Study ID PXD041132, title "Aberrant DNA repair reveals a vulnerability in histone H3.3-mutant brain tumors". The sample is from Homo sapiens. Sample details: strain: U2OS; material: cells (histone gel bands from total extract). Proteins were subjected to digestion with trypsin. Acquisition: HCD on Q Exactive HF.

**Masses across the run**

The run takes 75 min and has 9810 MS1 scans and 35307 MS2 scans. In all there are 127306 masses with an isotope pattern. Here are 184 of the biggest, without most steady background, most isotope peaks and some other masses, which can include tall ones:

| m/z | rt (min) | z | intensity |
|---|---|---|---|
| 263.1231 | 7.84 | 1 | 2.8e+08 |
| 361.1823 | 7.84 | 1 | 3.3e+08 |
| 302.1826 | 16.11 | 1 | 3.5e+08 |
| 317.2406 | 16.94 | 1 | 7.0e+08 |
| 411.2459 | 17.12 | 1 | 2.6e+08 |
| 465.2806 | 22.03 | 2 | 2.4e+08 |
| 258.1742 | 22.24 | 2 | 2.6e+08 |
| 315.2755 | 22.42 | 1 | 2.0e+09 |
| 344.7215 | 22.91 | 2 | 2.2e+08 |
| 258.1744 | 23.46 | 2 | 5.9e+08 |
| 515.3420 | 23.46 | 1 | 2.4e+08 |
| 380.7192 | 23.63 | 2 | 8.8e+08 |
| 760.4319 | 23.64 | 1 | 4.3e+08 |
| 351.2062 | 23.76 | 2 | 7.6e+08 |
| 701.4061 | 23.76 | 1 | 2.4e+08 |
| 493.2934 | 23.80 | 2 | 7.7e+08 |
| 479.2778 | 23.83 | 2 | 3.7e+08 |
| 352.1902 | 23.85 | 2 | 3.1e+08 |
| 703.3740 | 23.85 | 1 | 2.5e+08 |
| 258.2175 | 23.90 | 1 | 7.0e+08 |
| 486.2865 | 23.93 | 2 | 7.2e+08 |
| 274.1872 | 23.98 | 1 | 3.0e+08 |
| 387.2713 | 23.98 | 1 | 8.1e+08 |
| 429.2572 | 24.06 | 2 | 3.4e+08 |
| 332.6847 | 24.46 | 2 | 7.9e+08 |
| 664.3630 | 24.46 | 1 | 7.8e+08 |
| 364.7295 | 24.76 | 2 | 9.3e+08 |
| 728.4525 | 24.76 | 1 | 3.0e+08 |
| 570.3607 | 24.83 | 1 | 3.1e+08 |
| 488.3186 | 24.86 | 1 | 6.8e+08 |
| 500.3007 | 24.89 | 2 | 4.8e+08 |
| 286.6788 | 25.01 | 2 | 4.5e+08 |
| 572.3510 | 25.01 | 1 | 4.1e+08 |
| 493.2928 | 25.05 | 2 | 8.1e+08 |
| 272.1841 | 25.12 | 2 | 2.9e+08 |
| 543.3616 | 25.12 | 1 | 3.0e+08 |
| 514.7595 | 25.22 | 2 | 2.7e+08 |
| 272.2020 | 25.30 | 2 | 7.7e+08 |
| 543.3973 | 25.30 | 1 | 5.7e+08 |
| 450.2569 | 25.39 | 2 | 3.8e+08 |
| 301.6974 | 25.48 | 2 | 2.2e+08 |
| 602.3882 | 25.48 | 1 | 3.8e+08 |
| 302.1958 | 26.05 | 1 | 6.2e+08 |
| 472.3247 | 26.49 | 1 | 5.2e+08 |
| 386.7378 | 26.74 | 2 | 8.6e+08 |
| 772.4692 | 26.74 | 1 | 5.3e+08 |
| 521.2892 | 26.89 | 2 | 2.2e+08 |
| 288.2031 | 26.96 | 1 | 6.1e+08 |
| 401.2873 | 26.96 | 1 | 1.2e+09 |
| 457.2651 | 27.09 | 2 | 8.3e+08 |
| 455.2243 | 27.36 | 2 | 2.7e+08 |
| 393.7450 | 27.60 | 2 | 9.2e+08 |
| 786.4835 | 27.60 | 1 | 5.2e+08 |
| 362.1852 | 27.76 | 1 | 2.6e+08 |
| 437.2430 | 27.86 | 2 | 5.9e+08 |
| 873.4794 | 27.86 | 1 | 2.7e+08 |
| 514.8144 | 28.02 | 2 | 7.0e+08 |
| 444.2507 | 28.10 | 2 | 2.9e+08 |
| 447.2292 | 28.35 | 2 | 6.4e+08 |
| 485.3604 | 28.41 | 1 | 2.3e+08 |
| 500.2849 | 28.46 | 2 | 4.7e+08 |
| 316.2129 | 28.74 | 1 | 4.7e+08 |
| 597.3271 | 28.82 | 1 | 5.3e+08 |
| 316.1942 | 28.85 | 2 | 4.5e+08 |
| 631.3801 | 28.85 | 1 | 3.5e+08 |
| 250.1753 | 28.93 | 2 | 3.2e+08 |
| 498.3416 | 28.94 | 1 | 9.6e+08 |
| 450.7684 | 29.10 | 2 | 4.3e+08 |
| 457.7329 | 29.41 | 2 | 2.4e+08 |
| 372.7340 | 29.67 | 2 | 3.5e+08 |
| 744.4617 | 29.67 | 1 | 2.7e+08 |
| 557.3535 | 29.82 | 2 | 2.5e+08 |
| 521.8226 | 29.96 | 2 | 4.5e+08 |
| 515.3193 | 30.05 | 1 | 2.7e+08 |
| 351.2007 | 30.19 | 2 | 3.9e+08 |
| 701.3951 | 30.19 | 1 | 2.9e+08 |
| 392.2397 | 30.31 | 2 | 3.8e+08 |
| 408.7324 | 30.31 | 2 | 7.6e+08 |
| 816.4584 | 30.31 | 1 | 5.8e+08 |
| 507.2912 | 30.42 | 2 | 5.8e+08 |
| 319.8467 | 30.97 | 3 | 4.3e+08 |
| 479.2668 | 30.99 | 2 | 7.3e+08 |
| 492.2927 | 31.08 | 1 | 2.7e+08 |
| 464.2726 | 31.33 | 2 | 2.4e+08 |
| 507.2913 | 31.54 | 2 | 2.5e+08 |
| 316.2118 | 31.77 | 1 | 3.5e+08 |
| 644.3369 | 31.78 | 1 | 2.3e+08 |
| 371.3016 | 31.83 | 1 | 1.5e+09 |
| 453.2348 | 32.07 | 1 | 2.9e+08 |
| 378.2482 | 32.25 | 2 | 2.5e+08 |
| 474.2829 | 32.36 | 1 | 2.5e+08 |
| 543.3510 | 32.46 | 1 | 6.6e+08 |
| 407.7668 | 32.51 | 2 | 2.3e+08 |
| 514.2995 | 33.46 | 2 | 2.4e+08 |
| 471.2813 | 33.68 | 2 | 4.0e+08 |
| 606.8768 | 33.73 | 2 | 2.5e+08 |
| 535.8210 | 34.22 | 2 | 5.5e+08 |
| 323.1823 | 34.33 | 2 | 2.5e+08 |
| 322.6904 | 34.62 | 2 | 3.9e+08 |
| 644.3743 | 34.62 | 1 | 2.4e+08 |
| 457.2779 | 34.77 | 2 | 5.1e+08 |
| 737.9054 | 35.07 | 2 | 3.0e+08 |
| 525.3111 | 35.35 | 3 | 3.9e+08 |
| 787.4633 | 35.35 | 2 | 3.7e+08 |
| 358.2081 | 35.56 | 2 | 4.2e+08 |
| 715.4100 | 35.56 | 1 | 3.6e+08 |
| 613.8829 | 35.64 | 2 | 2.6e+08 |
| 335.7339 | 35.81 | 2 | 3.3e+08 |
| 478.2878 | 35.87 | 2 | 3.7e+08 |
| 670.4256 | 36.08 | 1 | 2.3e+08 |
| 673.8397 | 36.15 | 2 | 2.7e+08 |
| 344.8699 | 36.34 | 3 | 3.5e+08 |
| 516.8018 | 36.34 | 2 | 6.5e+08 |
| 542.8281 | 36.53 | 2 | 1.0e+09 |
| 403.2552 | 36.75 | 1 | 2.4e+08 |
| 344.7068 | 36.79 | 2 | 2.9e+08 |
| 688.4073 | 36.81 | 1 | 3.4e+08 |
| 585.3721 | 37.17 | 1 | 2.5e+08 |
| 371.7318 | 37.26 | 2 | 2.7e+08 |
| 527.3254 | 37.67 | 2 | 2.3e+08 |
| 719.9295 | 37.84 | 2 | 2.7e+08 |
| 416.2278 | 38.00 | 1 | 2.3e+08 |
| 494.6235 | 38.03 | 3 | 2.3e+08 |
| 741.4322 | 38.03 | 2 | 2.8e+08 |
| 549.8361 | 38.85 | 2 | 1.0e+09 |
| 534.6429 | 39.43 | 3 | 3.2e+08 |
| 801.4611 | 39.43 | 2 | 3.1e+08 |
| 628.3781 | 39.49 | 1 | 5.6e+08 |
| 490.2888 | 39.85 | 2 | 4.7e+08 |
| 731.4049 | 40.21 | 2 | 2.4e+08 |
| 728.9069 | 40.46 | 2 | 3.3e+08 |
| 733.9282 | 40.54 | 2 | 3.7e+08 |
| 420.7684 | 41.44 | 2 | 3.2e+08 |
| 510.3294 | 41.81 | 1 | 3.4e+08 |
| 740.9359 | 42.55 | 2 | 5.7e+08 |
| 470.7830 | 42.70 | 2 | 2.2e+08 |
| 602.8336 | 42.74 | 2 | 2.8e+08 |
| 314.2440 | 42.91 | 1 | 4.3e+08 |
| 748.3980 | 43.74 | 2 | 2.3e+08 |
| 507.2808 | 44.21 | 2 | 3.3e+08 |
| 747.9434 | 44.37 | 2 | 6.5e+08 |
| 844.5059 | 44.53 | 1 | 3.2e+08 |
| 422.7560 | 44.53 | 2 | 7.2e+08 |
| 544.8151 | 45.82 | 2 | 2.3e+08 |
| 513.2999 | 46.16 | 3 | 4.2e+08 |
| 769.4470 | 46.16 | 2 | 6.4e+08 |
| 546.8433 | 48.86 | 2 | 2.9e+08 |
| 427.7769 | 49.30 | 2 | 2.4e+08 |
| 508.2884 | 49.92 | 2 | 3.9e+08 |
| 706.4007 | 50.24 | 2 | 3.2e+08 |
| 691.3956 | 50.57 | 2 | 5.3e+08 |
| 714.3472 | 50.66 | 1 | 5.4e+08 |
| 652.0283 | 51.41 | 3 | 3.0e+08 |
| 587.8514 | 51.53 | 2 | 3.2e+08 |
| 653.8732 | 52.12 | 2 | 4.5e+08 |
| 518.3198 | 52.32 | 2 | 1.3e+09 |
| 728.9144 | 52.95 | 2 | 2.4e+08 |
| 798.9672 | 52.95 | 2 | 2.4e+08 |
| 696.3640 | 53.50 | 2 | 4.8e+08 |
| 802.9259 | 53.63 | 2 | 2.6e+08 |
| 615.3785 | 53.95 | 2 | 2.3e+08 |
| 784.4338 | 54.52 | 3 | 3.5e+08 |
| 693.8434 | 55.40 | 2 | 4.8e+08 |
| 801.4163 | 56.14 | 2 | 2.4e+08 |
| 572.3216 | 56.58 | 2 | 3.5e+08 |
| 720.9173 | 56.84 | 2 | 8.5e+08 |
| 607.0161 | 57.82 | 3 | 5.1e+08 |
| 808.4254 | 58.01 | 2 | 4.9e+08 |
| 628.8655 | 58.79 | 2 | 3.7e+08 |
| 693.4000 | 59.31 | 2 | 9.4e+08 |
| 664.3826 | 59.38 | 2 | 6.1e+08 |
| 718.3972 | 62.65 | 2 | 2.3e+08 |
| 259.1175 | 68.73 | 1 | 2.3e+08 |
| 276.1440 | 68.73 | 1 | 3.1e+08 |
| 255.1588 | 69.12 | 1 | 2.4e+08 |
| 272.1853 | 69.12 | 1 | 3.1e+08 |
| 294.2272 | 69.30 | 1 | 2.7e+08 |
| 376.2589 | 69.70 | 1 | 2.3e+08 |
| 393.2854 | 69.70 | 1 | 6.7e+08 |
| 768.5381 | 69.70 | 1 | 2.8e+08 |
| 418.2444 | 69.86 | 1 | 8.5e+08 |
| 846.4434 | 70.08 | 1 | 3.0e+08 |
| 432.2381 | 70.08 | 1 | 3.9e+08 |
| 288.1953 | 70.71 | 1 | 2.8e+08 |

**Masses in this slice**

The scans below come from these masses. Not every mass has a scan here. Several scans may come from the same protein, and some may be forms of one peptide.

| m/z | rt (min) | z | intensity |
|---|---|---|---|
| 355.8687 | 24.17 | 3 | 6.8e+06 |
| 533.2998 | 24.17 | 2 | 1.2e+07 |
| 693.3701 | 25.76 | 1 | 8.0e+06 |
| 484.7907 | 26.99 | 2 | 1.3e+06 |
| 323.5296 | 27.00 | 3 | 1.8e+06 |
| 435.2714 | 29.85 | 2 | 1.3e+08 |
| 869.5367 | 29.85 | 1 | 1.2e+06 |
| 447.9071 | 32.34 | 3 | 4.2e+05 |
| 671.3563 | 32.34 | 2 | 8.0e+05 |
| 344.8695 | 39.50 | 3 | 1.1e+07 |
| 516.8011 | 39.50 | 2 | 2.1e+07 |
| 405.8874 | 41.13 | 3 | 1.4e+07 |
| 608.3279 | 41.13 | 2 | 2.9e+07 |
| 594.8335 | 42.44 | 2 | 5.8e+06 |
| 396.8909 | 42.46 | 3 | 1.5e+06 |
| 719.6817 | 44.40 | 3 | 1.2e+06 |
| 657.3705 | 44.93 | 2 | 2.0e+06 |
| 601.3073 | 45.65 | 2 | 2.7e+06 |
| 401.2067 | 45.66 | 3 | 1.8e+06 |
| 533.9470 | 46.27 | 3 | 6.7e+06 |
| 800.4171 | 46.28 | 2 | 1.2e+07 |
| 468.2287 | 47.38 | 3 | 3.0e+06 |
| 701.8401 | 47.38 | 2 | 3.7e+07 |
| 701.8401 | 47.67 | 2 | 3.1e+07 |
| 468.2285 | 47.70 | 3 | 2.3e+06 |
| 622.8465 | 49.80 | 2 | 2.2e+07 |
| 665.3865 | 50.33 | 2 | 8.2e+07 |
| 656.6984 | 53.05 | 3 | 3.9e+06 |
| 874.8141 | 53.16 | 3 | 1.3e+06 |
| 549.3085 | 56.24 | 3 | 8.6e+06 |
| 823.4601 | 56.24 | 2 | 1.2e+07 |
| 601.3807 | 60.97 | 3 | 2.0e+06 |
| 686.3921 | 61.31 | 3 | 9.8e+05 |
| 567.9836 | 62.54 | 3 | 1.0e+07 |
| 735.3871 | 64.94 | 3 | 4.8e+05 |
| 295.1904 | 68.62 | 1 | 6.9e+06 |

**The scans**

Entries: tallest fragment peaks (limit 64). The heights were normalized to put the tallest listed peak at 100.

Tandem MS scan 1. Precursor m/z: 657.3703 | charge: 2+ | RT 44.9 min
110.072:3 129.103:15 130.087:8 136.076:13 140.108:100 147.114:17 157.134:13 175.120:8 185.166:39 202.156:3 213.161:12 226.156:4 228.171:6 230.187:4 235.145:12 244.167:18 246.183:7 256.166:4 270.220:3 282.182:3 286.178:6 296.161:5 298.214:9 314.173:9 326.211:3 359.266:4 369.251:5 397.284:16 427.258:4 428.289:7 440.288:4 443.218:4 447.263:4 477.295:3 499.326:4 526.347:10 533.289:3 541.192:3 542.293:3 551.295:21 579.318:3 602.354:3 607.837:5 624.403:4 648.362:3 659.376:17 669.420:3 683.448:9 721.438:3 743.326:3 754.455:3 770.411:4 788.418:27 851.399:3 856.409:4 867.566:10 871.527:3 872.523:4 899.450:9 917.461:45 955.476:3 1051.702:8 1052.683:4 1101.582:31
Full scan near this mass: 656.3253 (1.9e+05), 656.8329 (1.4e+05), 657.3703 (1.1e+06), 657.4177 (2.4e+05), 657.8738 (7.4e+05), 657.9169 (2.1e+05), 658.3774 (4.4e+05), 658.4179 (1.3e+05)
What each peak is:
y1 +K: 147.11
y2 +V: 246.18
y3 +L: 359.27
y5 +NE: 602.35
y6 +G: 659.38
y7 +E: 788.42
y8 +E: 917.46
y9 +K[Propionyl]: 1101.58
y9^2+: 551.30
y10^2+ +L: 607.84
b2 +VL: 213.16
b3 +K[Propionyl]: 397.28
b8: 955.48
y1-H2O: 129.10
y1-NH3: 130.09
y2-H2O: 228.17
y7-H2O: 770.41
y8-H2O: 899.45
y9-H2O^2+: 542.29
a2: 185.17
parent-H2O^2+: 648.36
internal LK[Propionyl]-CO: 270.22
internal K[Propionyl]E-CO: 286.18
internal K[Propionyl]E-H2O: 296.16
internal LK[Propionyl]: 298.21
internal K[Propionyl]E: 314.17
internal LK[Propionyl]E: 427.26
internal K[Propionyl]EE: 443.22
Candidates: {"VLK[Propionyl]EEGNELVK": "probable"}

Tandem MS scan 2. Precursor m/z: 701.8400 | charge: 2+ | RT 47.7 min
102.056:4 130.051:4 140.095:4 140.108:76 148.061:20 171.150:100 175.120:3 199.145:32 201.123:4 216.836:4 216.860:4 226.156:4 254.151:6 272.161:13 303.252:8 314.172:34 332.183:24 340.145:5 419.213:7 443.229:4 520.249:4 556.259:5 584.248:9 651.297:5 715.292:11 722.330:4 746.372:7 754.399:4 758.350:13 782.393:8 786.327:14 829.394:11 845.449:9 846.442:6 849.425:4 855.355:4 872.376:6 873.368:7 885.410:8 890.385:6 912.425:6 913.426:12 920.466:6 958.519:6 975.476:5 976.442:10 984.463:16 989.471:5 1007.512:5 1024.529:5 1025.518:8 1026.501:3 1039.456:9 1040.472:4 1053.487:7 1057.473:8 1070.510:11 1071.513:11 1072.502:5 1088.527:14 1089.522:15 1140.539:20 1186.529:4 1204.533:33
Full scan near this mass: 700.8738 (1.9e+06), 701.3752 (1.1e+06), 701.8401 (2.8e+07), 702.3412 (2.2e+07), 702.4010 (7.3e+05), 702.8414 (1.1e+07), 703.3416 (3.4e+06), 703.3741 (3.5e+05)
What each peak is:
y1 +E: 148.06
y2 +K[Propionyl]: 332.18
y3 +S: 419.21
y6 +HMA: 758.35
y7 +A: 829.39
y9 +LM[Oxidation]: 1089.52
y10 +D: 1204.53
b2 +VV: 199.15
b3 +D: 314.17
b7: 782.39
b8 +M: 913.43
b9 +A: 984.46
b10 +S: 1071.51
y1-H2O: 130.05
y8-CH4SO: 912.43
y9-CH4SO: 1025.52
y10-CH4SO: 1140.54
y10-H2O: 1186.53
b9-CH4SO: 920.47
b10-H2O: 1053.49
a2: 171.15
a7: 754.40
internal SK[Propionyl]-H2O: 254.15
internal SK[Propionyl]: 272.16
internal AHM: 340.15
immonium E: 102.06
Candidates: {"VVDLM[Oxidation]AHMASK[Propionyl]E": "probable"}

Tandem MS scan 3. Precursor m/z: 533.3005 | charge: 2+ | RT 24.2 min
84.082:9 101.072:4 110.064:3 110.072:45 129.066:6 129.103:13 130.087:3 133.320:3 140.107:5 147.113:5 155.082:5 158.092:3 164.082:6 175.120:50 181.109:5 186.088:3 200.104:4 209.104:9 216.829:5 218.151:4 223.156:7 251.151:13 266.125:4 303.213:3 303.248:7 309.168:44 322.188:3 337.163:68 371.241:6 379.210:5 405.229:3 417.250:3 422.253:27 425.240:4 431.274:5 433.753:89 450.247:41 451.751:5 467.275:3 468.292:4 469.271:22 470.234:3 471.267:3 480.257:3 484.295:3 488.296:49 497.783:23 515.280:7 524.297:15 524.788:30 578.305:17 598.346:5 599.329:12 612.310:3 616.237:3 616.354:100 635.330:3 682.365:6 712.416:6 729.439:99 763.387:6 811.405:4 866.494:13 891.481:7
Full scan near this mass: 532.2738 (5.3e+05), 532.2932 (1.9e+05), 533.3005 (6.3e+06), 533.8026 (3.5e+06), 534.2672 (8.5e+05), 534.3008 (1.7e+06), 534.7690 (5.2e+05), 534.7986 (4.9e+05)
What each peak is:
y1 +R: 175.12
y2 +K: 303.21
y4 +GA: 431.27
y5 +G: 488.30
y6 +Q: 616.35
y7 +L: 729.44
y8 +H: 866.49
y8^2+: 433.75
y9^2+ +A: 469.27
y10^2+ +G: 497.78
b2 +AG: 129.07
b3 +A: 200.10
b4 +H: 337.16
b5 +L: 450.25
b6 +Q: 578.31
b7 +G: 635.33
b9 +GA: 763.39
b10 +K: 891.48
y1-NH3: 158.09
y5-NH3: 471.27
y6-NH3: 599.33
y7-NH3: 712.42
y8-NH3^2+: 425.24
a2: 101.07
a4: 309.17
a5: 422.25
parent-H2O^2+: 524.30
parent-NH3^2+: 524.79
internal AH-CO: 181.11
internal QG: 186.09
internal AH: 209.10
internal HL-CO: 223.16
internal HL: 251.15
internal GAH: 266.13
internal AHL: 322.19
internal HLQ: 379.21
immonium K-NH3: 84.08
immonium H: 110.07
Candidates: {"AGAHLQGGAKR": "secure"}

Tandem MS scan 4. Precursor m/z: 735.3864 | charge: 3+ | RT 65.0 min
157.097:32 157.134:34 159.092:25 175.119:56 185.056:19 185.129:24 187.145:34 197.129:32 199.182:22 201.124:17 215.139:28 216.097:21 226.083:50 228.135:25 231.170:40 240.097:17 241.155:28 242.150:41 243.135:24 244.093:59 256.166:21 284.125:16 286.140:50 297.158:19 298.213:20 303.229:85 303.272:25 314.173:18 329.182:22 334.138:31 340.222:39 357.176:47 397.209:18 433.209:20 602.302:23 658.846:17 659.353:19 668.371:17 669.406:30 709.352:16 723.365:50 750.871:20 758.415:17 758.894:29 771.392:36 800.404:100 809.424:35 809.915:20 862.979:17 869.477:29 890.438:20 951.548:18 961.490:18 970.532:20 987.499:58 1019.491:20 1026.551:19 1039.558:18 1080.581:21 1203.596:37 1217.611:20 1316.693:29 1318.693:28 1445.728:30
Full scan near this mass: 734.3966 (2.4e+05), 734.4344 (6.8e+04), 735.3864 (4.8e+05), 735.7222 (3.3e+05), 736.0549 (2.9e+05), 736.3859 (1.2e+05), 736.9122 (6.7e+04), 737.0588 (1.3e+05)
What each peak is:
y2 +LV: 231.17
b2 +VG: 157.10
b3 +E: 286.14
b4 +F: 433.21
b9: 890.44
b10 +E: 1019.49
b11 +K[Propionyl]: 1203.60
b11^2+: 602.30
b12 +L: 1316.69
b12^2+: 658.85
b13 +E: 1445.73
b13^2+: 723.37
b14^2+ +A: 758.89
b15^2+ +T: 809.42
b18^2+ +INE: 987.50
b15-H2O^2+: 800.40
internal SGA: 216.10
internal LEA: 314.17
internal TIN: 329.18
internal GEF: 334.14
internal INE: 357.18
b12^2+ 13C: 659.35
Candidates: {"VGEFSGANKEK[Propionyl]LEATINELV": "probable"}

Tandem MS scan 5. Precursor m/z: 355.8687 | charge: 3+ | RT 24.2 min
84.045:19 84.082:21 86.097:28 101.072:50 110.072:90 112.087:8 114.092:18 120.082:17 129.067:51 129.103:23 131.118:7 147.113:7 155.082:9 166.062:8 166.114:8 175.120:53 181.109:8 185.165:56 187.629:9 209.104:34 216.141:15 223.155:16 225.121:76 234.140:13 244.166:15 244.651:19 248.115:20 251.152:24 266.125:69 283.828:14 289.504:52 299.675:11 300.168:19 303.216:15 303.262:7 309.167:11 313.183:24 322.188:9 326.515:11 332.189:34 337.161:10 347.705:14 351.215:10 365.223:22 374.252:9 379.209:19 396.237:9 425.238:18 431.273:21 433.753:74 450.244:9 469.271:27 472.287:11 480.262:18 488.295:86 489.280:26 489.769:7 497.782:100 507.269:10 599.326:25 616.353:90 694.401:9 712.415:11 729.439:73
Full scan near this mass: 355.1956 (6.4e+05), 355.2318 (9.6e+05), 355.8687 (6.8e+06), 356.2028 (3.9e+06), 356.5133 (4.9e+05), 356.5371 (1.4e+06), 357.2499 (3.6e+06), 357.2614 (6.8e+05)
Same neutral mass as scan 3, at another charge and at about the same time. Recurring here: scan 3's y2, y4, y5, y6, y7, y8^2+, y9^2+ and y10^2+.
What each peak is:
y1 +R: 175.12
y2 +K: 303.22
y3 +A: 374.25
y3^2+: 187.63
y4 +G: 431.27
y4^2+: 216.14
y5 +G: 488.30
y5^2+: 244.65
y6 +Q: 616.35
y7 +L: 729.44
y7^2+: 365.22
y8^2+ +H: 433.75
y8^3+: 289.50
y9^2+ +A: 469.27
y9^3+: 313.18
y10^2+ +G: 497.78
y10^3+: 332.19
b2 +AG: 129.07
b4 +AH: 337.16
b5 +L: 450.24
y6-NH3: 599.33
y6-NH3^2+: 300.17
y7-NH3: 712.42
y8-NH3^2+: 425.24
a2: 101.07
a4: 309.17
internal AH-CO: 181.11
internal AH: 209.10
internal HL-CO: 223.16
internal HL: 251.15
internal GAH: 266.13
internal AHL: 322.19
internal HLQ: 379.21
immonium Q-NH3: 84.05
immonium K-NH3: 84.08
immonium L/I: 86.10
immonium H: 110.07
immonium R-NH3: 112.09
Candidates: {"AGAHLQGGAKR": "secure"}

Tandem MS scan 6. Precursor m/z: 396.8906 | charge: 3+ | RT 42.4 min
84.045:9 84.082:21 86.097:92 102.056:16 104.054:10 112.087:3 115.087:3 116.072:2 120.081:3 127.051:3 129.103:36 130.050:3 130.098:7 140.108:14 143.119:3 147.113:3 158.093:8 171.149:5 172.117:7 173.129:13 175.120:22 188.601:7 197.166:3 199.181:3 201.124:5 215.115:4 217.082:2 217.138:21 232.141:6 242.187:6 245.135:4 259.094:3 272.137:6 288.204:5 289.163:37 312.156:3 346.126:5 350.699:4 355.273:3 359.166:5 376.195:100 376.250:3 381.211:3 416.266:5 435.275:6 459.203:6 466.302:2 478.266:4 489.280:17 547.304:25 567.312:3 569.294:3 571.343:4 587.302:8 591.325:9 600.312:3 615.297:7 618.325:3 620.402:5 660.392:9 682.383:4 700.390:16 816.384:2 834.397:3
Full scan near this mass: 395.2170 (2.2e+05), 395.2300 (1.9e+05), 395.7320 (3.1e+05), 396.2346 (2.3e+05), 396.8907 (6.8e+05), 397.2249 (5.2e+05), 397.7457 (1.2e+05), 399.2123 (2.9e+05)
What each peak is:
y1 +R: 175.12
y2 +G: 232.14
y3 +G: 289.16
y4 +S: 376.20
y4^2+: 188.60
y5 +L: 489.28
y6 +E: 618.33
y8 +SE: 834.40
b2 +LK: 242.19
b3 +L: 355.27
b5 +SE: 571.34
b6 +E: 700.39
b6^2+: 350.70
y1-NH3: 158.09
y2-NH3: 215.12
y3-NH3: 272.14
y4-NH3: 359.17
y6-H2O: 600.31
y8-H2O: 816.38
b6-H2O: 682.38
internal LS-CO: 173.13
internal LS: 201.12
internal SE: 217.08
internal EE: 259.09
internal SEE: 346.13
immonium E-H2O: 84.05
immonium K-NH3: 84.08
immonium L/I: 86.10
immonium E: 102.06
immonium R-NH3: 112.09
Candidates: {"LKLSEELSGGR": "secure"}

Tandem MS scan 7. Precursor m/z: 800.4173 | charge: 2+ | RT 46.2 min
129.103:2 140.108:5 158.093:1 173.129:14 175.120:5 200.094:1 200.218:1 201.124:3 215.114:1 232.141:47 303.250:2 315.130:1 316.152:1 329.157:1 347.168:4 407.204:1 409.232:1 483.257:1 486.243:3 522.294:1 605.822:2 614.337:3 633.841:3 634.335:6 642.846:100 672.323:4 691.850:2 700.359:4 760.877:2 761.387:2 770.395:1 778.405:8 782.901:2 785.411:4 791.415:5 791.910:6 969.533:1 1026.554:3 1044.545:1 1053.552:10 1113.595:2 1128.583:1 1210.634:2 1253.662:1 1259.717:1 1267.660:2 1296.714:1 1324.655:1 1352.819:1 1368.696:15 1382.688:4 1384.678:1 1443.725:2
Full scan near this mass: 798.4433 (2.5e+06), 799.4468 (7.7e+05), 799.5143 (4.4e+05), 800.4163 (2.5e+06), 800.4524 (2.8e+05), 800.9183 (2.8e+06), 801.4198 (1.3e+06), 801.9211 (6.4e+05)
What each peak is:
y1 +R: 175.12
y2 +G: 232.14
y3 +D: 347.17
y8^2+: 522.29
y10^2+ +PS: 614.34
y11^2+ +G: 642.85
y12^2+ +D: 700.36
b2 +TV: 201.12
b3 +D: 316.15
b11: 1253.66
b12 +D: 1368.70
y1-NH3: 158.09
y2-NH3: 215.11
y3-H2O: 329.16
y4-NH3: 486.24
y5-NH3: 672.32
y6-NH3: 785.41
y7-NH3: 969.53
y8-NH3: 1026.55
y9-NH3: 1113.60
y10-NH3: 1210.63
y10-NH3^2+: 605.82
y11-NH3: 1267.66
y11-H2O^2+: 633.84
y11-NH3^2+: 634.34
y12-NH3: 1382.69
y12-NH3^2+: 691.85
a2: 173.13
parent-H2O^2+: 791.42
parent-NH3^2+: 791.91
Candidates: {"TVDGPSGK[Propionyl]LWRDGR": "probable"}

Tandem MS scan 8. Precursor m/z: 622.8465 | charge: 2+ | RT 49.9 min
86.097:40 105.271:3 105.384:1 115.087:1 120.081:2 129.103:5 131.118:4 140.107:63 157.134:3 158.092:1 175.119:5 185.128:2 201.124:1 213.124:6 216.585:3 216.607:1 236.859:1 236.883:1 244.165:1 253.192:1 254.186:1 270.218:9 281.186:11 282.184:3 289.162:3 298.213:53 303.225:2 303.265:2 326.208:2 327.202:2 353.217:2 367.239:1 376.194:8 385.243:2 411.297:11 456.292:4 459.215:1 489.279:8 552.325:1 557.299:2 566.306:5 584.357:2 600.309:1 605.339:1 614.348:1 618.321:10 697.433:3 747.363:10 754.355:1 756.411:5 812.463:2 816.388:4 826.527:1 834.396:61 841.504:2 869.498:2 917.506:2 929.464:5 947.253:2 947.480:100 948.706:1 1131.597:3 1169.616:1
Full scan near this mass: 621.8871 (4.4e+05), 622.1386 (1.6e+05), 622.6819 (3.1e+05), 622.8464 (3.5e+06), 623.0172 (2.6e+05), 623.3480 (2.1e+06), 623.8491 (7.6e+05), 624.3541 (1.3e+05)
Relative to scan 6, this peptide measures about 56.03 Da heavier. Shared peaks include scan 6's y1, y3, y4, y5, y6 and y8. Shifted by that mass: scan 6's b2 to 298.21, b3 to 411.30, b6 to 756.41.
What each peak is:
y1 +R: 175.12
y3 +GG: 289.16
y4 +S: 376.19
y5 +L: 489.28
y6 +E: 618.32
y7 +E: 747.36
y8 +S: 834.40
y9 +L: 947.48
y10 +K[Propionyl]: 1131.60
y10^2+: 566.31
b2 +LK[Propionyl]: 298.21
b3 +L: 411.30
b6 +SEE: 756.41
b7 +L: 869.50
y1-NH3: 158.09
y6-H2O: 600.31
y8-H2O: 816.39
y9-H2O: 929.46
y10-H2O^2+: 557.30
b2-NH3: 281.19
a2: 270.22
a7: 841.50
internal LS: 201.12
internal K[Propionyl]LS: 385.24
immonium L/I: 86.10
Candidates: {"LK[Propionyl]LSEELSGGR": "probable"}

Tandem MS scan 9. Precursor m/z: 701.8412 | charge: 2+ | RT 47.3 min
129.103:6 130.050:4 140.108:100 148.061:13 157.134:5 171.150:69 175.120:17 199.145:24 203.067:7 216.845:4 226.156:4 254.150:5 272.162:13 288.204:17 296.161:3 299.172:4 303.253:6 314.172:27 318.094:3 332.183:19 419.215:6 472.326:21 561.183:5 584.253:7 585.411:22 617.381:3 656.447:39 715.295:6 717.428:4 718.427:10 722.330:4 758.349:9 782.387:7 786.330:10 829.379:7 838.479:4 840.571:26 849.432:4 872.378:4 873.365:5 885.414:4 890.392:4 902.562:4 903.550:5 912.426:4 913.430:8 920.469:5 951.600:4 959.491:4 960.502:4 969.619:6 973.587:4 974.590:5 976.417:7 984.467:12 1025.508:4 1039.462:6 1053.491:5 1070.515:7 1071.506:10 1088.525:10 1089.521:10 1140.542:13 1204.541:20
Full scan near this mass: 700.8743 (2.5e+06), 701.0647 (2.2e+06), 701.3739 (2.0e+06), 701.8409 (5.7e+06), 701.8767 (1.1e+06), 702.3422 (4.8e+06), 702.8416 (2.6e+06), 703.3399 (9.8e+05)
The same precursor as scan 2 and at about the same time. Recurring here: scan 2's b10, y1, y2, y3, y6, y7, y9 and y10.
What each peak is:
y1 +E: 148.06
y2 +K[Propionyl]: 332.18
y3 +S: 419.22
y6 +HMA: 758.35
y7 +A: 829.38
y8 +M[Oxidation]: 976.42
y9 +L: 1089.52
y10 +D: 1204.54
b2 +VV: 199.15
b3 +D: 314.17
b7: 782.39
b8 +M: 913.43
b9 +A: 984.47
b10 +S: 1071.51
y1-H2O: 130.05
y8-CH4SO: 912.43
y9-CH4SO: 1025.51
y10-CH4SO: 1140.54
b3-H2O: 296.16
b8-CH4SO: 849.43
b9-CH4SO: 920.47
b10-H2O: 1053.49
a2: 171.15
Candidates: {"VVDLM[Oxidation]AHMASK[Propionyl]E": "probable"}

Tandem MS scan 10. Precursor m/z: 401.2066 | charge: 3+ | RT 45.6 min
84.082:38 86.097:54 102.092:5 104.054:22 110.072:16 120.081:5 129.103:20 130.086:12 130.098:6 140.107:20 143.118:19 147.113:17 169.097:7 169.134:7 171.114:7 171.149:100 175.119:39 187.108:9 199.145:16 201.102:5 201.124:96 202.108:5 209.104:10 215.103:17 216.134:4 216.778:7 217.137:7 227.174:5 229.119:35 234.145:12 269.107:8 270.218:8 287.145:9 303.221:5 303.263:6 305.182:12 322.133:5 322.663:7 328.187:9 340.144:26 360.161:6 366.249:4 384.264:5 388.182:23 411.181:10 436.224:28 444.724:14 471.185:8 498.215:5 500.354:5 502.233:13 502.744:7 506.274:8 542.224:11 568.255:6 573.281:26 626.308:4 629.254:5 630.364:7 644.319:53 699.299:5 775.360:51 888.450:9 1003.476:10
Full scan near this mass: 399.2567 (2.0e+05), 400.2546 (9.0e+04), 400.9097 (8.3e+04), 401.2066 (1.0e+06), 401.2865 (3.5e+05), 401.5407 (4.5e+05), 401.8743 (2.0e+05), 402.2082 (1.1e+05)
Relative to scan 2, this peptide measures about 201.07 Da lighter. Shared peaks include scan 2's b2. Shifted by that mass: scan 2's y9 to 888.45 (y8 here), y10 to 1003.48 (y9 here).
What each peak is:
y1 +K: 147.11
y2 +S: 234.15
y3 +A: 305.18
y4 +M: 436.22
y5 +H: 573.28
y5^2+: 287.15
y6 +A: 644.32
y6^2+: 322.66
y7 +M: 775.36
y7^2+: 388.18
y8 +L: 888.45
y8^2+: 444.72
y9 +D: 1003.48
y9^2+: 502.23
b2 +VV: 199.15
y1-H2O: 129.10
y1-NH3: 130.09
y2-H2O: 216.13
y6-H2O: 626.31
a2: 171.15
internal VD-CO: 187.11
internal DL-CO: 201.12
internal AH: 209.10
internal VD: 215.10
internal DL: 229.12
internal HM: 269.11
internal VDL: 328.19
internal MAH: 340.14
internal DLM: 360.16
internal AHMA: 411.18
internal MAHM: 471.19
immonium K-NH3: 84.08
immonium L/I: 86.10
immonium M: 104.05
immonium H: 110.07
Candidates: {"VVDLMAHMASK": "secure"}

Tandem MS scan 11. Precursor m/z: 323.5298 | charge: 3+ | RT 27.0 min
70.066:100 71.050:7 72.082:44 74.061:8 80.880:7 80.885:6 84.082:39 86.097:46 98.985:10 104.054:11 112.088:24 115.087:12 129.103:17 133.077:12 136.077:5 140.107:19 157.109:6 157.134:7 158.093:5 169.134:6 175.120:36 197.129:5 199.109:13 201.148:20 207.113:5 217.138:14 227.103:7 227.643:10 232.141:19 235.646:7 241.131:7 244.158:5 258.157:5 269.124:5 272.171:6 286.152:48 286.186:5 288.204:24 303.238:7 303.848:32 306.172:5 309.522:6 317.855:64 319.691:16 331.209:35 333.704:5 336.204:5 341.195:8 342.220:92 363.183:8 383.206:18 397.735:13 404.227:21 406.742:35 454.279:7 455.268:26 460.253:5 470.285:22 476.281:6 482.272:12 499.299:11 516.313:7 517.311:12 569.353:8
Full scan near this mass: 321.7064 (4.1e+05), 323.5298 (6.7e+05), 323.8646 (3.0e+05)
What each peak is:
y1 +R: 175.12
y2 +G: 232.14
y3 +V: 331.21
y4^2+ +R: 244.16
y6^2+ +PV: 342.22
y7^2+ +E: 406.74
b2 +RE: 286.15
b3 +P: 383.21
b4 +V: 482.27
b5^2+ +R: 319.69
b7^2+ +VG: 397.74
y1-H2O: 157.11
y1-NH3: 158.09
y4-NH3: 470.29
y4-NH3^2+: 235.65
y5-NH3: 569.35
y6-NH3^2+: 333.70
b2-NH3: 269.12
a2: 258.16
a4: 454.28
parent-NH3^3+: 317.86
internal PV-CO: 169.13
internal PV: 197.13
internal EP-CO: 199.11
internal EP: 227.10
immonium P: 70.07
immonium V: 72.08
immonium R-NH3: 112.09
Candidates: {"REPVRVGR": "secure"}

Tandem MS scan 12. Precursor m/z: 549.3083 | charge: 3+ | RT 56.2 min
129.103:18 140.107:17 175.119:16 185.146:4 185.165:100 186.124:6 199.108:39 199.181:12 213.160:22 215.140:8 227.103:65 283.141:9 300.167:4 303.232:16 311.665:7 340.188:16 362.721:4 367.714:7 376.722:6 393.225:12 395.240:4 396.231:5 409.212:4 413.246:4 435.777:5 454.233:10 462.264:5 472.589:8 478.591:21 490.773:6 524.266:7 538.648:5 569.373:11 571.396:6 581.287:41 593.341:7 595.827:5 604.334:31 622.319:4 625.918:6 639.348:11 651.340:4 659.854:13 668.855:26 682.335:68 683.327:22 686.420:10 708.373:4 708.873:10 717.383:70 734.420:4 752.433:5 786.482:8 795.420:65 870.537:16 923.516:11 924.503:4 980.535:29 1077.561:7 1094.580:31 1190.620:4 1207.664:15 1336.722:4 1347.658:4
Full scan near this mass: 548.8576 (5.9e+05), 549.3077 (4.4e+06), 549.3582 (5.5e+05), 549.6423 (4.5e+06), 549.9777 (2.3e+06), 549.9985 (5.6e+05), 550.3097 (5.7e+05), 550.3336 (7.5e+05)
What each peak is:
y1 +R: 175.12
y3 +AF: 393.23
y4 +M: 524.27
y5 +G: 581.29
y6 +T: 682.34
y7 +L: 795.42
y8 +K: 923.52
y8^2+: 462.26
y9 +G: 980.54
y9^2+: 490.77
y10 +N: 1094.58
y11 +L: 1207.66
y11^2+: 604.33
y12^2+ +E: 668.86
y13^2+ +P: 717.38
y13^3+: 478.59
b2 +VI: 213.16
y10-NH3: 1077.56
y11-NH3^2+: 595.83
y12-H2O^2+: 659.85
y13-H2O^2+: 708.37
y13-NH3^2+: 708.87
a2: 185.17
internal GK: 186.12
internal PE-CO: 199.11
internal LT: 215.14
internal PE: 227.10
internal NGK: 300.17
internal IPE: 340.19
internal PELN: 454.23
internal PELNGK: 639.35
Candidates: {"VIPELNGKLTGMAFR": "secure"}

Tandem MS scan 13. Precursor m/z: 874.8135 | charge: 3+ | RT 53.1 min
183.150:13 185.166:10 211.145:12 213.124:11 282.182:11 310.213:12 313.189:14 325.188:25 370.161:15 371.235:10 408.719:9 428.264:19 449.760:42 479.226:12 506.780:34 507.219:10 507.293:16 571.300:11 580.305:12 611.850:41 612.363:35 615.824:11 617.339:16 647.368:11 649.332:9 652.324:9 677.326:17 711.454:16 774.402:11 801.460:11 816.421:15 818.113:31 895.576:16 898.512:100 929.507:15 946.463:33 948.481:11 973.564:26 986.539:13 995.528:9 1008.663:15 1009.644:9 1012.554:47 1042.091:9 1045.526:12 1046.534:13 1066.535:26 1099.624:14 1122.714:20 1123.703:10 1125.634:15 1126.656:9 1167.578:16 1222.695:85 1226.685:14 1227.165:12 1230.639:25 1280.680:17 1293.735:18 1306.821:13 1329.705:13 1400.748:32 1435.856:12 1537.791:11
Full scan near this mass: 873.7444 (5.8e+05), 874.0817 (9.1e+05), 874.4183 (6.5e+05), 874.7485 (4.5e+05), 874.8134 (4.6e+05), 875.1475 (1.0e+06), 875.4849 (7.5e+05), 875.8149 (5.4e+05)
What each peak is:
y5: 617.34
y6 +K[Propionyl]: 801.46
y7 +P: 898.51
y7^2+: 449.76
y8 +N: 1012.55
y8^2+: 506.78
y9 +L: 1125.63
y10 +P: 1222.70
y10^2+: 611.85
y11 +A: 1293.74
y11^2+: 647.37
y21^3+: 818.11
b9: 986.54
b10 +L: 1099.62
b12 +TE: 1329.71
b13 +A: 1400.75
y8-NH3: 995.53
internal PI-CO: 183.15
internal PI: 211.15
internal PK[Propionyl]: 282.18
internal PLN: 325.19
Candidates: {"VAPEEHPILLTEAPLNPK[Propionyl]ANREK": "uncertain"}

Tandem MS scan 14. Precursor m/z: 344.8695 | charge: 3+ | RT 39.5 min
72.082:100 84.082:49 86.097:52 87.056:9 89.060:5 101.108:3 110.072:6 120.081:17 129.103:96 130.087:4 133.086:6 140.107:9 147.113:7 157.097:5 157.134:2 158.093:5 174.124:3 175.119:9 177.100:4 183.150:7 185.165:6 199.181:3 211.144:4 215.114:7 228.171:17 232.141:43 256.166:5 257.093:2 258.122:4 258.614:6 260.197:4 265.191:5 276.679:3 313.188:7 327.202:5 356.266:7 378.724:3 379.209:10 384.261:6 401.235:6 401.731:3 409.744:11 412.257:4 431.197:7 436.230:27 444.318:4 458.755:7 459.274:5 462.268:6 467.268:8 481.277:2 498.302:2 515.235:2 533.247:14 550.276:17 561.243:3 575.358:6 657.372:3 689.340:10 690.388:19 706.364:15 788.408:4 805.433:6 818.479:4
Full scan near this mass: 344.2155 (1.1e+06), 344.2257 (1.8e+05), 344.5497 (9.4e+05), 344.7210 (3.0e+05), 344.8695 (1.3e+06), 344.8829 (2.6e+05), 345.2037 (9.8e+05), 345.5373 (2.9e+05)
What each peak is:
y1 +R: 175.12
y2 +G: 232.14
y3 +F: 379.21
y4 +G: 436.23
y5 +N: 550.28
y7 +GV: 706.36
y8 +V: 805.43
y9^2+ +K: 467.27
b2 +VK: 228.17
b4 +VG: 384.26
b8^2+: 401.24
y1-NH3: 158.09
y2-NH3: 215.11
y5-NH3: 533.25
y7-NH3: 689.34
y8-NH3: 788.41
y9-NH3^2+: 458.76
b2-NH3: 211.14
a4: 356.27
internal VG-CO: 129.10
internal VG: 157.10
internal VGV: 256.17
immonium V: 72.08
immonium K-NH3: 84.08
immonium N: 87.06
immonium K: 101.11
immonium F: 120.08
Candidates: {"VKVGVNGFGR": "secure"}

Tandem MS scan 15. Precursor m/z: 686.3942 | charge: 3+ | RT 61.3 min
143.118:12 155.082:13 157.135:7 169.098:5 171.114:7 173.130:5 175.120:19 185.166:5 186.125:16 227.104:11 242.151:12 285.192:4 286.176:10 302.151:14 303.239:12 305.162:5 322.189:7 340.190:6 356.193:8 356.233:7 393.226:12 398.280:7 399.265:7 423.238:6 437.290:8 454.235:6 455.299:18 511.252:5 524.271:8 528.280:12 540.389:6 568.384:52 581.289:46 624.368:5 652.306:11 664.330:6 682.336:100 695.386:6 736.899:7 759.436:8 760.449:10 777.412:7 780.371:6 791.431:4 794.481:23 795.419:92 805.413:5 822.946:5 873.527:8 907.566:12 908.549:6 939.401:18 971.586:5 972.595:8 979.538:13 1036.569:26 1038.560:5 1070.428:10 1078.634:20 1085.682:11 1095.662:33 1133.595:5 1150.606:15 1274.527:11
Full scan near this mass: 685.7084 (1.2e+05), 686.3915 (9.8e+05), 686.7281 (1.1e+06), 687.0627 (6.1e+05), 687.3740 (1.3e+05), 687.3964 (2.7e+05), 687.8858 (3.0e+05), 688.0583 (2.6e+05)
Compared with scan 12, the neutral mass is about 411.26 Da heavier. Recurring here: scan 12's y1, y3, y4, y5, y6 and y7.
What each peak is:
y1 +R: 175.12
y2 +F: 322.19
y3 +A: 393.23
y4 +M: 524.27
y5 +G: 581.29
y6 +T: 682.34
y7 +L: 795.42
y8 +K[Propionyl]: 979.54
y9 +G: 1036.57
y10 +N: 1150.61
b2 +AV: 171.11
b4 +GK: 356.23
b5 +V: 455.30
b6 +I: 568.38
b8 +PE: 794.48
b9 +L: 907.57
b11 +NG: 1078.63
y2-NH3: 305.16
y6-H2O: 664.33
y7-H2O: 777.41
y10-NH3: 1133.60
b5-H2O: 437.29
a2: 143.12
a6: 540.39
internal GK: 186.13
internal PE: 227.10
internal GK[Propionyl]: 242.15
internal VGK: 285.19
internal IPE: 340.19
internal NGK[Propionyl]: 356.19
internal GKVI: 398.28
internal K[Propionyl]LT: 399.27
internal PELN: 454.24
internal PELNG: 511.25
Candidates: {"AVGKVIPELNGK[Propionyl]LTGMAFR": "probable"}

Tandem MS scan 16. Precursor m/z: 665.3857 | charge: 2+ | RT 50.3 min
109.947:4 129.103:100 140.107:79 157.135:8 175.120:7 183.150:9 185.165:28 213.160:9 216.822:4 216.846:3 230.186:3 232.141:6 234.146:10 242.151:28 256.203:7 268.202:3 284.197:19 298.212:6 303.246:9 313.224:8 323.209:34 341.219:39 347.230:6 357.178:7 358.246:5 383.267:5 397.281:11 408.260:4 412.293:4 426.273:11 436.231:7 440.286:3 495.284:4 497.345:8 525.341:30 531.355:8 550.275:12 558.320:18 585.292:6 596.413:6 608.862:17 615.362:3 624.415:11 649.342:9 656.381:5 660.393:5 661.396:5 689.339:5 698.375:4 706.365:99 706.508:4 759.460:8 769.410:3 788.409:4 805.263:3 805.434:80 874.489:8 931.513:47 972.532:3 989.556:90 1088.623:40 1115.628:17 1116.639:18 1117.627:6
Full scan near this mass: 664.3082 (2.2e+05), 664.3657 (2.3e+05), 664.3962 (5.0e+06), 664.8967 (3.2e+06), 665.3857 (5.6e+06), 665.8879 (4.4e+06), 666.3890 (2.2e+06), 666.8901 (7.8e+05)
Relative to scan 14, this peptide measures about 297.17 Da heavier. The peaks in common include scan 14's y1, y2, y4, y5, y7 and y8. Shifted by that mass: scan 14's b2 to 525.34 (b4 here).
What each peak is:
y1 +R: 175.12
y2 +G: 232.14
y4 +GF: 436.23
y5 +N: 550.28
y6 +V: 649.34
y7 +G: 706.37
y8 +V: 805.43
y9 +K[Propionyl]: 989.56
y9^2+: 495.28
y10 +V: 1088.62
b2 +GK[Propionyl]: 242.15
b3 +V: 341.22
b4 +K[Propionyl]: 525.34
b5 +V: 624.42
y7-NH3: 689.34
y8-NH3: 788.41
y9-NH3: 972.53
b3-H2O: 323.21
a3: 313.22
a4: 497.35
a5: 596.41
parent-H2O^2+: 656.38
internal K[Propionyl]V-CO: 256.20
internal K[Propionyl]V: 284.20
internal VK[Propionyl]V: 383.27
internal VK[Propionyl]VG: 440.29
Candidates: {"GK[Propionyl]VK[Propionyl]VGVNGFGR": "favoured"}

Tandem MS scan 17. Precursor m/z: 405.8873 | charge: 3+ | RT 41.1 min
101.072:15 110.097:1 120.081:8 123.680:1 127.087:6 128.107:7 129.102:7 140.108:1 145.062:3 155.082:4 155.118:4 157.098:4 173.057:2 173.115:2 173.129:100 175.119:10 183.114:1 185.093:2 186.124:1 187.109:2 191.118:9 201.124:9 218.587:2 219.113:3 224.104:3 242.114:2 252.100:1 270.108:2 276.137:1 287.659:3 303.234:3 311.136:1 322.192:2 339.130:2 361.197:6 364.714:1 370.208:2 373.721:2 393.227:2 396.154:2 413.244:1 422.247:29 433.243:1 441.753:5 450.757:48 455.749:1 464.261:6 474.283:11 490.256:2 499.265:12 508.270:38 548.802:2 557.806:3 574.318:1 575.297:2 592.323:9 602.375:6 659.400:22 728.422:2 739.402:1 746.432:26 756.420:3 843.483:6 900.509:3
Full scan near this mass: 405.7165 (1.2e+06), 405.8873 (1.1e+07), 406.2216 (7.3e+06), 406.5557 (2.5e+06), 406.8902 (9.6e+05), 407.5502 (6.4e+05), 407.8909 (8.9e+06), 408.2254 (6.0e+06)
Relative to scan 7, the neutral mass is about 384.18 Da lighter. Recurring here: that scan's b2 and y1. Shifted by that mass, divided by the ion's charge: that scan's y10^2+ to 422.25 (y7^2+ here), y11^2+ to 450.76 (y8^2+ here), y12^2+ to 508.27 (y9^2+ here).
What each peak is:
y1 +R: 175.12
y2 +W: 361.20
y3 +L: 474.28
y4 +K: 602.38
y5 +G: 659.40
y6 +S: 746.43
y6^2+: 373.72
y7 +P: 843.48
y7^2+: 422.25
y8 +G: 900.51
y8^2+: 450.76
y9^2+ +D: 508.27
y10^2+ +V: 557.81
b2 +TV: 201.12
y6-H2O: 728.42
y6-H2O^2+: 364.71
y7-H2O^2+: 413.24
y8-H2O^2+: 441.75
y9-H2O^2+: 499.27
y10-H2O^2+: 548.80
b2-H2O: 183.11
a2: 173.13
internal GP-CO: 127.09
internal SG: 145.06
internal GP: 155.08
internal PS-CO: 157.10
internal DG: 173.06
internal PS: 185.09
internal GK: 186.12
internal GPS-H2O: 224.10
internal GPS: 242.11
internal DGP: 270.11
internal PSGK: 370.21
Candidates: {"TVDGPSGKLWR": "secure"}

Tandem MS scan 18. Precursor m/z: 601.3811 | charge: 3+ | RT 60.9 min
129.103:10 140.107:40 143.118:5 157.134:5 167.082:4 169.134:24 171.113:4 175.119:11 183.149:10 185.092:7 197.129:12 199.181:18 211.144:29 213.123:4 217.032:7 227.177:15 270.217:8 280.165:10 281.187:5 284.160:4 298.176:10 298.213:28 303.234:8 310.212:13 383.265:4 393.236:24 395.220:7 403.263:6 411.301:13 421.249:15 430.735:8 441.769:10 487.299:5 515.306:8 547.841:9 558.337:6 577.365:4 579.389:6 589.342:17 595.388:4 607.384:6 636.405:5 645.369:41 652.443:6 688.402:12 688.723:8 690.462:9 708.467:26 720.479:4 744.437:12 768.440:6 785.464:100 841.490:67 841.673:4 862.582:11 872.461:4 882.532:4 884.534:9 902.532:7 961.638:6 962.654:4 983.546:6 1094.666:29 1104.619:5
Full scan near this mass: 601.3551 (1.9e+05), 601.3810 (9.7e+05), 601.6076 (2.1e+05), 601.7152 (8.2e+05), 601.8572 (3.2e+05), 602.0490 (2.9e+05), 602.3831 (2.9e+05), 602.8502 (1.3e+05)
What each peak is:
y1 +R: 175.12
y5: 589.34
y7 +PV: 785.46
y7^2+: 393.24
y8 +V: 884.53
y10 +PL: 1094.67
y10^2+: 547.84
b2 +LK[Propionyl]: 298.21
b3 +L: 411.30
b5 +PS: 595.39
b6 +I: 708.47
b7^2+ +P: 403.26
y7-NH3: 768.44
b2-NH3: 281.19
b5-H2O: 577.37
b6-H2O: 690.46
a2: 270.22
internal LPS-H2O: 280.17
internal PVS: 284.16
internal LPS: 298.18
internal PLV: 310.21
internal PSIPLV: 607.38
Candidates: {"LK[Propionyl]LPSIPLVPVSAQKR": "favoured"}

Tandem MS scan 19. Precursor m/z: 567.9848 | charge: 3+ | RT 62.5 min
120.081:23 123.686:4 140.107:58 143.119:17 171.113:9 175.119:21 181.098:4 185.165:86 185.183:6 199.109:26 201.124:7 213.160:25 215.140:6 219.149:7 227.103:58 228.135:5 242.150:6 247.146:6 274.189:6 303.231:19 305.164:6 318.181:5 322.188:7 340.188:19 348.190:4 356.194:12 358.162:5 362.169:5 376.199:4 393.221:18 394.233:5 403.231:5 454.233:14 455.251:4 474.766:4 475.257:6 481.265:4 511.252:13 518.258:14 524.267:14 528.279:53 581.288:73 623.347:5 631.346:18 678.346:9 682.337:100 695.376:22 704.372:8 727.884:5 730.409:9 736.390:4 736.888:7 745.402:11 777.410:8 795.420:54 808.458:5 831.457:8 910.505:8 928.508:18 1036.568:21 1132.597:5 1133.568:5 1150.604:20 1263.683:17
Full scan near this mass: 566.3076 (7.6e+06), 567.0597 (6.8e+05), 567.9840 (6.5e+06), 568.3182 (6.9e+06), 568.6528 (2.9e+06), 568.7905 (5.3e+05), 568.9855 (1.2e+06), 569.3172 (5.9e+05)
Compared with scan 12, this peptide measures about 56.03 Da heavier. Recurring here: scan 12's b2, y1, y3, y4, y5, y6 and y7. Moved by the same mass, divided by the ion's charge: scan 12's y9 to 1036.57, y10 to 1150.60, y11 to 1263.68, y13^2+ to 745.40.
What each peak is:
y1 +R: 175.12
y2 +F: 322.19
y3 +A: 393.22
y4 +M: 524.27
y5 +G: 581.29
y6 +T: 682.34
y7 +L: 795.42
y9 +GK[Propionyl]: 1036.57
y10 +N: 1150.60
y11 +L: 1263.68
y13^2+ +PE: 745.40
b2 +VI: 213.16
y2-NH3: 305.16
y3-NH3: 376.20
y7-H2O: 777.41
y8-H2O^2+: 481.27
y10-H2O: 1132.60
y10-NH3: 1133.57
y11-H2O^2+: 623.35
y13-H2O^2+: 736.39
y13-NH3^2+: 736.89
a2: 185.17
internal PE-CO: 199.11
internal LT: 215.14
internal PE: 227.10
internal LN: 228.14
internal GK[Propionyl]: 242.15
internal IPE: 340.19
internal NGK[Propionyl]: 356.19
internal PELN: 454.23
internal PELNG: 511.25
internal PELNGK[Propionyl]: 695.38
immonium F: 120.08
Candidates: {"VIPELNGK[Propionyl]LTGMAFR": "probable"}

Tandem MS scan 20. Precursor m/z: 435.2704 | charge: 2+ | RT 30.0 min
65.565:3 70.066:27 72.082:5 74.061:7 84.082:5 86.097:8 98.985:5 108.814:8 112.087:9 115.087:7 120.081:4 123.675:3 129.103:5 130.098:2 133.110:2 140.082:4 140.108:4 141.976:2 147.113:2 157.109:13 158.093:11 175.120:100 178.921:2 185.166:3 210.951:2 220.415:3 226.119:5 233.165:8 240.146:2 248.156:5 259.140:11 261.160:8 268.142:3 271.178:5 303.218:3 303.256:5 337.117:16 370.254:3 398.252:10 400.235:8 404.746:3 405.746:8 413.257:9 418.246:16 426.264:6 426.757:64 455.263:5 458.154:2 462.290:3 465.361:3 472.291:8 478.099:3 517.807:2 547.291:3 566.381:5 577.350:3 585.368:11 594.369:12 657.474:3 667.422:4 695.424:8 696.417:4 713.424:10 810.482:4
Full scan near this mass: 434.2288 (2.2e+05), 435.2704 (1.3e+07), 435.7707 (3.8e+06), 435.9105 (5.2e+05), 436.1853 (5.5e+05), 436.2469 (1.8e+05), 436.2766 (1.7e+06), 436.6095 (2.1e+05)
What each peak is:
y1 +R: 175.12
y4 +PVT: 472.29
y5 +L: 585.37
y6 +Q: 713.42
b3 +RQL: 398.25
b4^2+ +P: 248.16
b5 +V: 594.37
b6 +T: 695.42
y1-H2O: 157.11
y1-NH3: 158.09
y2-NH3: 259.14
y4-NH3: 455.26
y6-NH3: 696.42
b2-NH3: 268.14
b5-NH3: 577.35
a3: 370.25
a5: 566.38
a6: 667.42
parent-H2O^2+: 426.26
parent-NH3^2+: 426.76
immonium P: 70.07
immonium V: 72.08
immonium T: 74.06
immonium L/I: 86.10
immonium R-NH3: 112.09
Candidates: {"RQLPVTR": "secure"}

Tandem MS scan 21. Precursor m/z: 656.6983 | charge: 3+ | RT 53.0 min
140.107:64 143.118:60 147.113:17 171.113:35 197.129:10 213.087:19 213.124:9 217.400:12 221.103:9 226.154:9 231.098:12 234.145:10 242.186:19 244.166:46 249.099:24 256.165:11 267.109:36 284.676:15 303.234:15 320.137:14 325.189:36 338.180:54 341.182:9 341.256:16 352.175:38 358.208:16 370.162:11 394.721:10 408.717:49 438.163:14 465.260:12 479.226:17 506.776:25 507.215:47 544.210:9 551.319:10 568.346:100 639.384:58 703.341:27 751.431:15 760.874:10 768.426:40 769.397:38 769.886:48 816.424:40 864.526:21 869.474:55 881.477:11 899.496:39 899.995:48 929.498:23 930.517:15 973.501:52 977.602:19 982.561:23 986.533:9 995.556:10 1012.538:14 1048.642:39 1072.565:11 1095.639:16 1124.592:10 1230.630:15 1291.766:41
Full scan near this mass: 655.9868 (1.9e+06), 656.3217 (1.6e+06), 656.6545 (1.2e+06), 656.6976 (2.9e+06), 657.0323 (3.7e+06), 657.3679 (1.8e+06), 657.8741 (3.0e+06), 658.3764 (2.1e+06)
What each peak is:
y1 +K: 147.11
y2 +P: 244.17
y3 +N: 358.21
y5 +PL: 568.35
y5^2+: 284.68
y6 +A: 639.38
y7 +E: 768.43
y8 +T: 869.47
y9 +L: 982.56
y10 +L: 1095.64
y16^2+: 899.50
b2 +VA: 171.11
b9: 986.53
y2-H2O: 226.15
y3-NH3: 341.18
y5-NH3: 551.32
a2: 143.12
internal PLN: 325.19
internal PEEHPI: 703.34
y16^2+ 13C: 900.00
Candidates: {"VAPEEHPILLTEAPLNPK": "secure"}

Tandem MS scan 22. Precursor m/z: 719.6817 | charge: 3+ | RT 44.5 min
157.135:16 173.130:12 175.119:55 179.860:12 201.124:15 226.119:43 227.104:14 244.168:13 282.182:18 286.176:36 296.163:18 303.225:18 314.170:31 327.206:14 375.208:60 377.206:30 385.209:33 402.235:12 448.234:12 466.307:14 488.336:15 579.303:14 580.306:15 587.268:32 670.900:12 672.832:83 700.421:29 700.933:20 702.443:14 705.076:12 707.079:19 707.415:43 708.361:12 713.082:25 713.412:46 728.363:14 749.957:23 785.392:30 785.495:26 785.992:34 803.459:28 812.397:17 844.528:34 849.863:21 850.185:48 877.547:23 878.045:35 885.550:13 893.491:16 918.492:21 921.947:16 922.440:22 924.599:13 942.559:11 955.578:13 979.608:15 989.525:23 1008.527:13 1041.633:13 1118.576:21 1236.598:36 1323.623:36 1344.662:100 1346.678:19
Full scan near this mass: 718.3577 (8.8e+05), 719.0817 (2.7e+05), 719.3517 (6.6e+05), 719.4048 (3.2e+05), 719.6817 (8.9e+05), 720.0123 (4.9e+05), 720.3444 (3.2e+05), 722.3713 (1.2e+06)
What each peak is:
y1 +R: 175.12
y3 +SW: 448.23
y7: 803.46
y7^2+: 402.24
y8 +D: 918.49
y9 +A: 989.53
y10 +E: 1118.58
y12 +PE: 1344.66
y12^2+: 672.83
y14^2+ +PQ: 785.39
y17^2+ +ASD: 921.95
b2 +K[Propionyl]E: 314.17
b3 +A: 385.21
b5 +SD: 587.27
b7 +PQ: 812.40
y13-NH3^2+: 728.36
b2-H2O: 296.16
a1: 157.14
a2: 286.18
y17^2+ 13C: 922.44
Candidates: {"K[Propionyl]EASDPQPEEADGGLKSWR via the M+1 peak": "favoured"}

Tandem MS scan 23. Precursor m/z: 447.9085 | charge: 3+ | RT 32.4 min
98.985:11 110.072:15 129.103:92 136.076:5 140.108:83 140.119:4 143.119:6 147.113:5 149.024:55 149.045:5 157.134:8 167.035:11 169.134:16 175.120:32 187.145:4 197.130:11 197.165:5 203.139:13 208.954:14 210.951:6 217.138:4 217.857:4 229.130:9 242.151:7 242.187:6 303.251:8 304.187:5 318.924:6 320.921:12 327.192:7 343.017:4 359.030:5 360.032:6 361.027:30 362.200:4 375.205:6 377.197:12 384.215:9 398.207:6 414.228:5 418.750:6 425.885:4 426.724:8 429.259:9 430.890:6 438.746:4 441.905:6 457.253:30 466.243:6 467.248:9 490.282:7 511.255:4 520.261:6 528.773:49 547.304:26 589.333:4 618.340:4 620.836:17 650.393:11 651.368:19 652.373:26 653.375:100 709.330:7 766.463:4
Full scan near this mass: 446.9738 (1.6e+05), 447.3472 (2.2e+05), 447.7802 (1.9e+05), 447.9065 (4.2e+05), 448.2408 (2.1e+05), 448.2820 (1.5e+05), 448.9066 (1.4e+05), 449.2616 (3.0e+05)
What each peak is:
y1 +R: 175.12
y3 +AM: 377.20
y4 +I: 490.28
y5 +G: 547.30
y9^2+: 528.77
y10^2+ +K[Propionyl]: 620.84
y10^3+: 414.23
b6^2+: 398.21
b7^2+ +G: 426.72
y9-NH3^2+: 520.26
parent-H2O^3+: 441.91
immonium H: 110.07
Candidates: {"TK[Propionyl]SREHGIAMR": "probable"}

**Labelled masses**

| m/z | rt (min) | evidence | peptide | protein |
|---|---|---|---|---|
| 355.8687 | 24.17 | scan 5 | AGAHLQGGAKR | GAPDH |
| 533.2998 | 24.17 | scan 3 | AGAHLQGGAKR | GAPDH |
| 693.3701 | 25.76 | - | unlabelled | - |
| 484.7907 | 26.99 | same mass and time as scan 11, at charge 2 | REPVRVGR | ACOT2 |
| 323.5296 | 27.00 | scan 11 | REPVRVGR | ACOT2 |
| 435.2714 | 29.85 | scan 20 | RQLPVTR | CAPZA1 (or a close relative) |
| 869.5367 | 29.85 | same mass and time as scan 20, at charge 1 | RQLPVTR | CAPZA1 (or a close relative) |
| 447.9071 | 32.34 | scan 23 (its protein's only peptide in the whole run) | TK[Propionyl]SREHGIAMR | CMC2 (rests on one peptide) |
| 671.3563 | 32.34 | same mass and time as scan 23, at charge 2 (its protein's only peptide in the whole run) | TK[Propionyl]SREHGIAMR | CMC2 (rests on one peptide) |
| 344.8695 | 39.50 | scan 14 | VKVGVNGFGR | GAPDH |
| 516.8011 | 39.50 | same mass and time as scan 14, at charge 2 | VKVGVNGFGR | GAPDH |
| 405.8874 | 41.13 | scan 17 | TVDGPSGKLWR | GAPDH |
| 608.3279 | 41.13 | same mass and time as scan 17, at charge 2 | TVDGPSGKLWR | GAPDH |
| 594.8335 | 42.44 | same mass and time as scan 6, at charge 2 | LKLSEELSGGR | ACTR3 |
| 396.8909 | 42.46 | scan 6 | LKLSEELSGGR | ACTR3 |
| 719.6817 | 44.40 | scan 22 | K[Propionyl]EASDPQPEEADGGLKSWR via the M+1 peak (uncertain) | CAPZA1, if the peptide is right |
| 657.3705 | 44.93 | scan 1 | VLK[Propionyl]EEGNELVK | TOMM34 |
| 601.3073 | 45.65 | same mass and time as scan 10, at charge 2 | VVDLMAHMASK | GAPDH |
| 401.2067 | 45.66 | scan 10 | VVDLMAHMASK | GAPDH |
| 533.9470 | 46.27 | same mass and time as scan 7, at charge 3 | TVDGPSGK[Propionyl]LWRDGR | GAPDH |
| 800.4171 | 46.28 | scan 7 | TVDGPSGK[Propionyl]LWRDGR | GAPDH |
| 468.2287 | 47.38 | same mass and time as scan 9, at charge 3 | VVDLM[Oxidation]AHMASK[Propionyl]E | GAPDH |
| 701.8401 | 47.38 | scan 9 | VVDLM[Oxidation]AHMASK[Propionyl]E | GAPDH |
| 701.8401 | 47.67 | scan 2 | VVDLM[Oxidation]AHMASK[Propionyl]E | GAPDH |
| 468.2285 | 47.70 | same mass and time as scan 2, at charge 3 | VVDLM[Oxidation]AHMASK[Propionyl]E | GAPDH |
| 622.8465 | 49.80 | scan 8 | LK[Propionyl]LSEELSGGR | ACTR3 |
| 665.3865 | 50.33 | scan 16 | GK[Propionyl]VK[Propionyl]VGVNGFGR (uncertain) | GAPDH, if the peptide is right |
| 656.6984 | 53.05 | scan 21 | VAPEEHPILLTEAPLNPK | POTEE (or a close relative) |
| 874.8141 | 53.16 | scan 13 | VAPEEHPILLTEAPLNPK[Propionyl]ANREK (only a guess) | POTEE (or a close relative), if the peptide is right |
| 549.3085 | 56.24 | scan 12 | VIPELNGKLTGMAFR | GAPDH |
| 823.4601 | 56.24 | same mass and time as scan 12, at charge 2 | VIPELNGKLTGMAFR | GAPDH |
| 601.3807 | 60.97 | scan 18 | LK[Propionyl]LPSIPLVPVSAQKR (uncertain) | TOMM34, if the peptide is right |
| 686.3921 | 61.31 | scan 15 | AVGKVIPELNGK[Propionyl]LTGMAFR | GAPDH |
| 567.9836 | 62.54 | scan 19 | VIPELNGK[Propionyl]LTGMAFR | GAPDH |
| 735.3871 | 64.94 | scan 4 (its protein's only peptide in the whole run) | VGEFSGANKEK[Propionyl]LEATINELV | TXN (rests on one peptide) |
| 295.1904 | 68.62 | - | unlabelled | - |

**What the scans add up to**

- Scans 2, 3, 5, 7, 9, 10, 12, 14, 15, 17 and 19: 8 peptides of Glyceraldehyde-3-phosphate dehydrogenase (GAPDH, P04406). These scans cover residues 4-13, 108-118, 187-200, 216-234 and 324-335 of its 335 residues. Scan 16 may belong here too.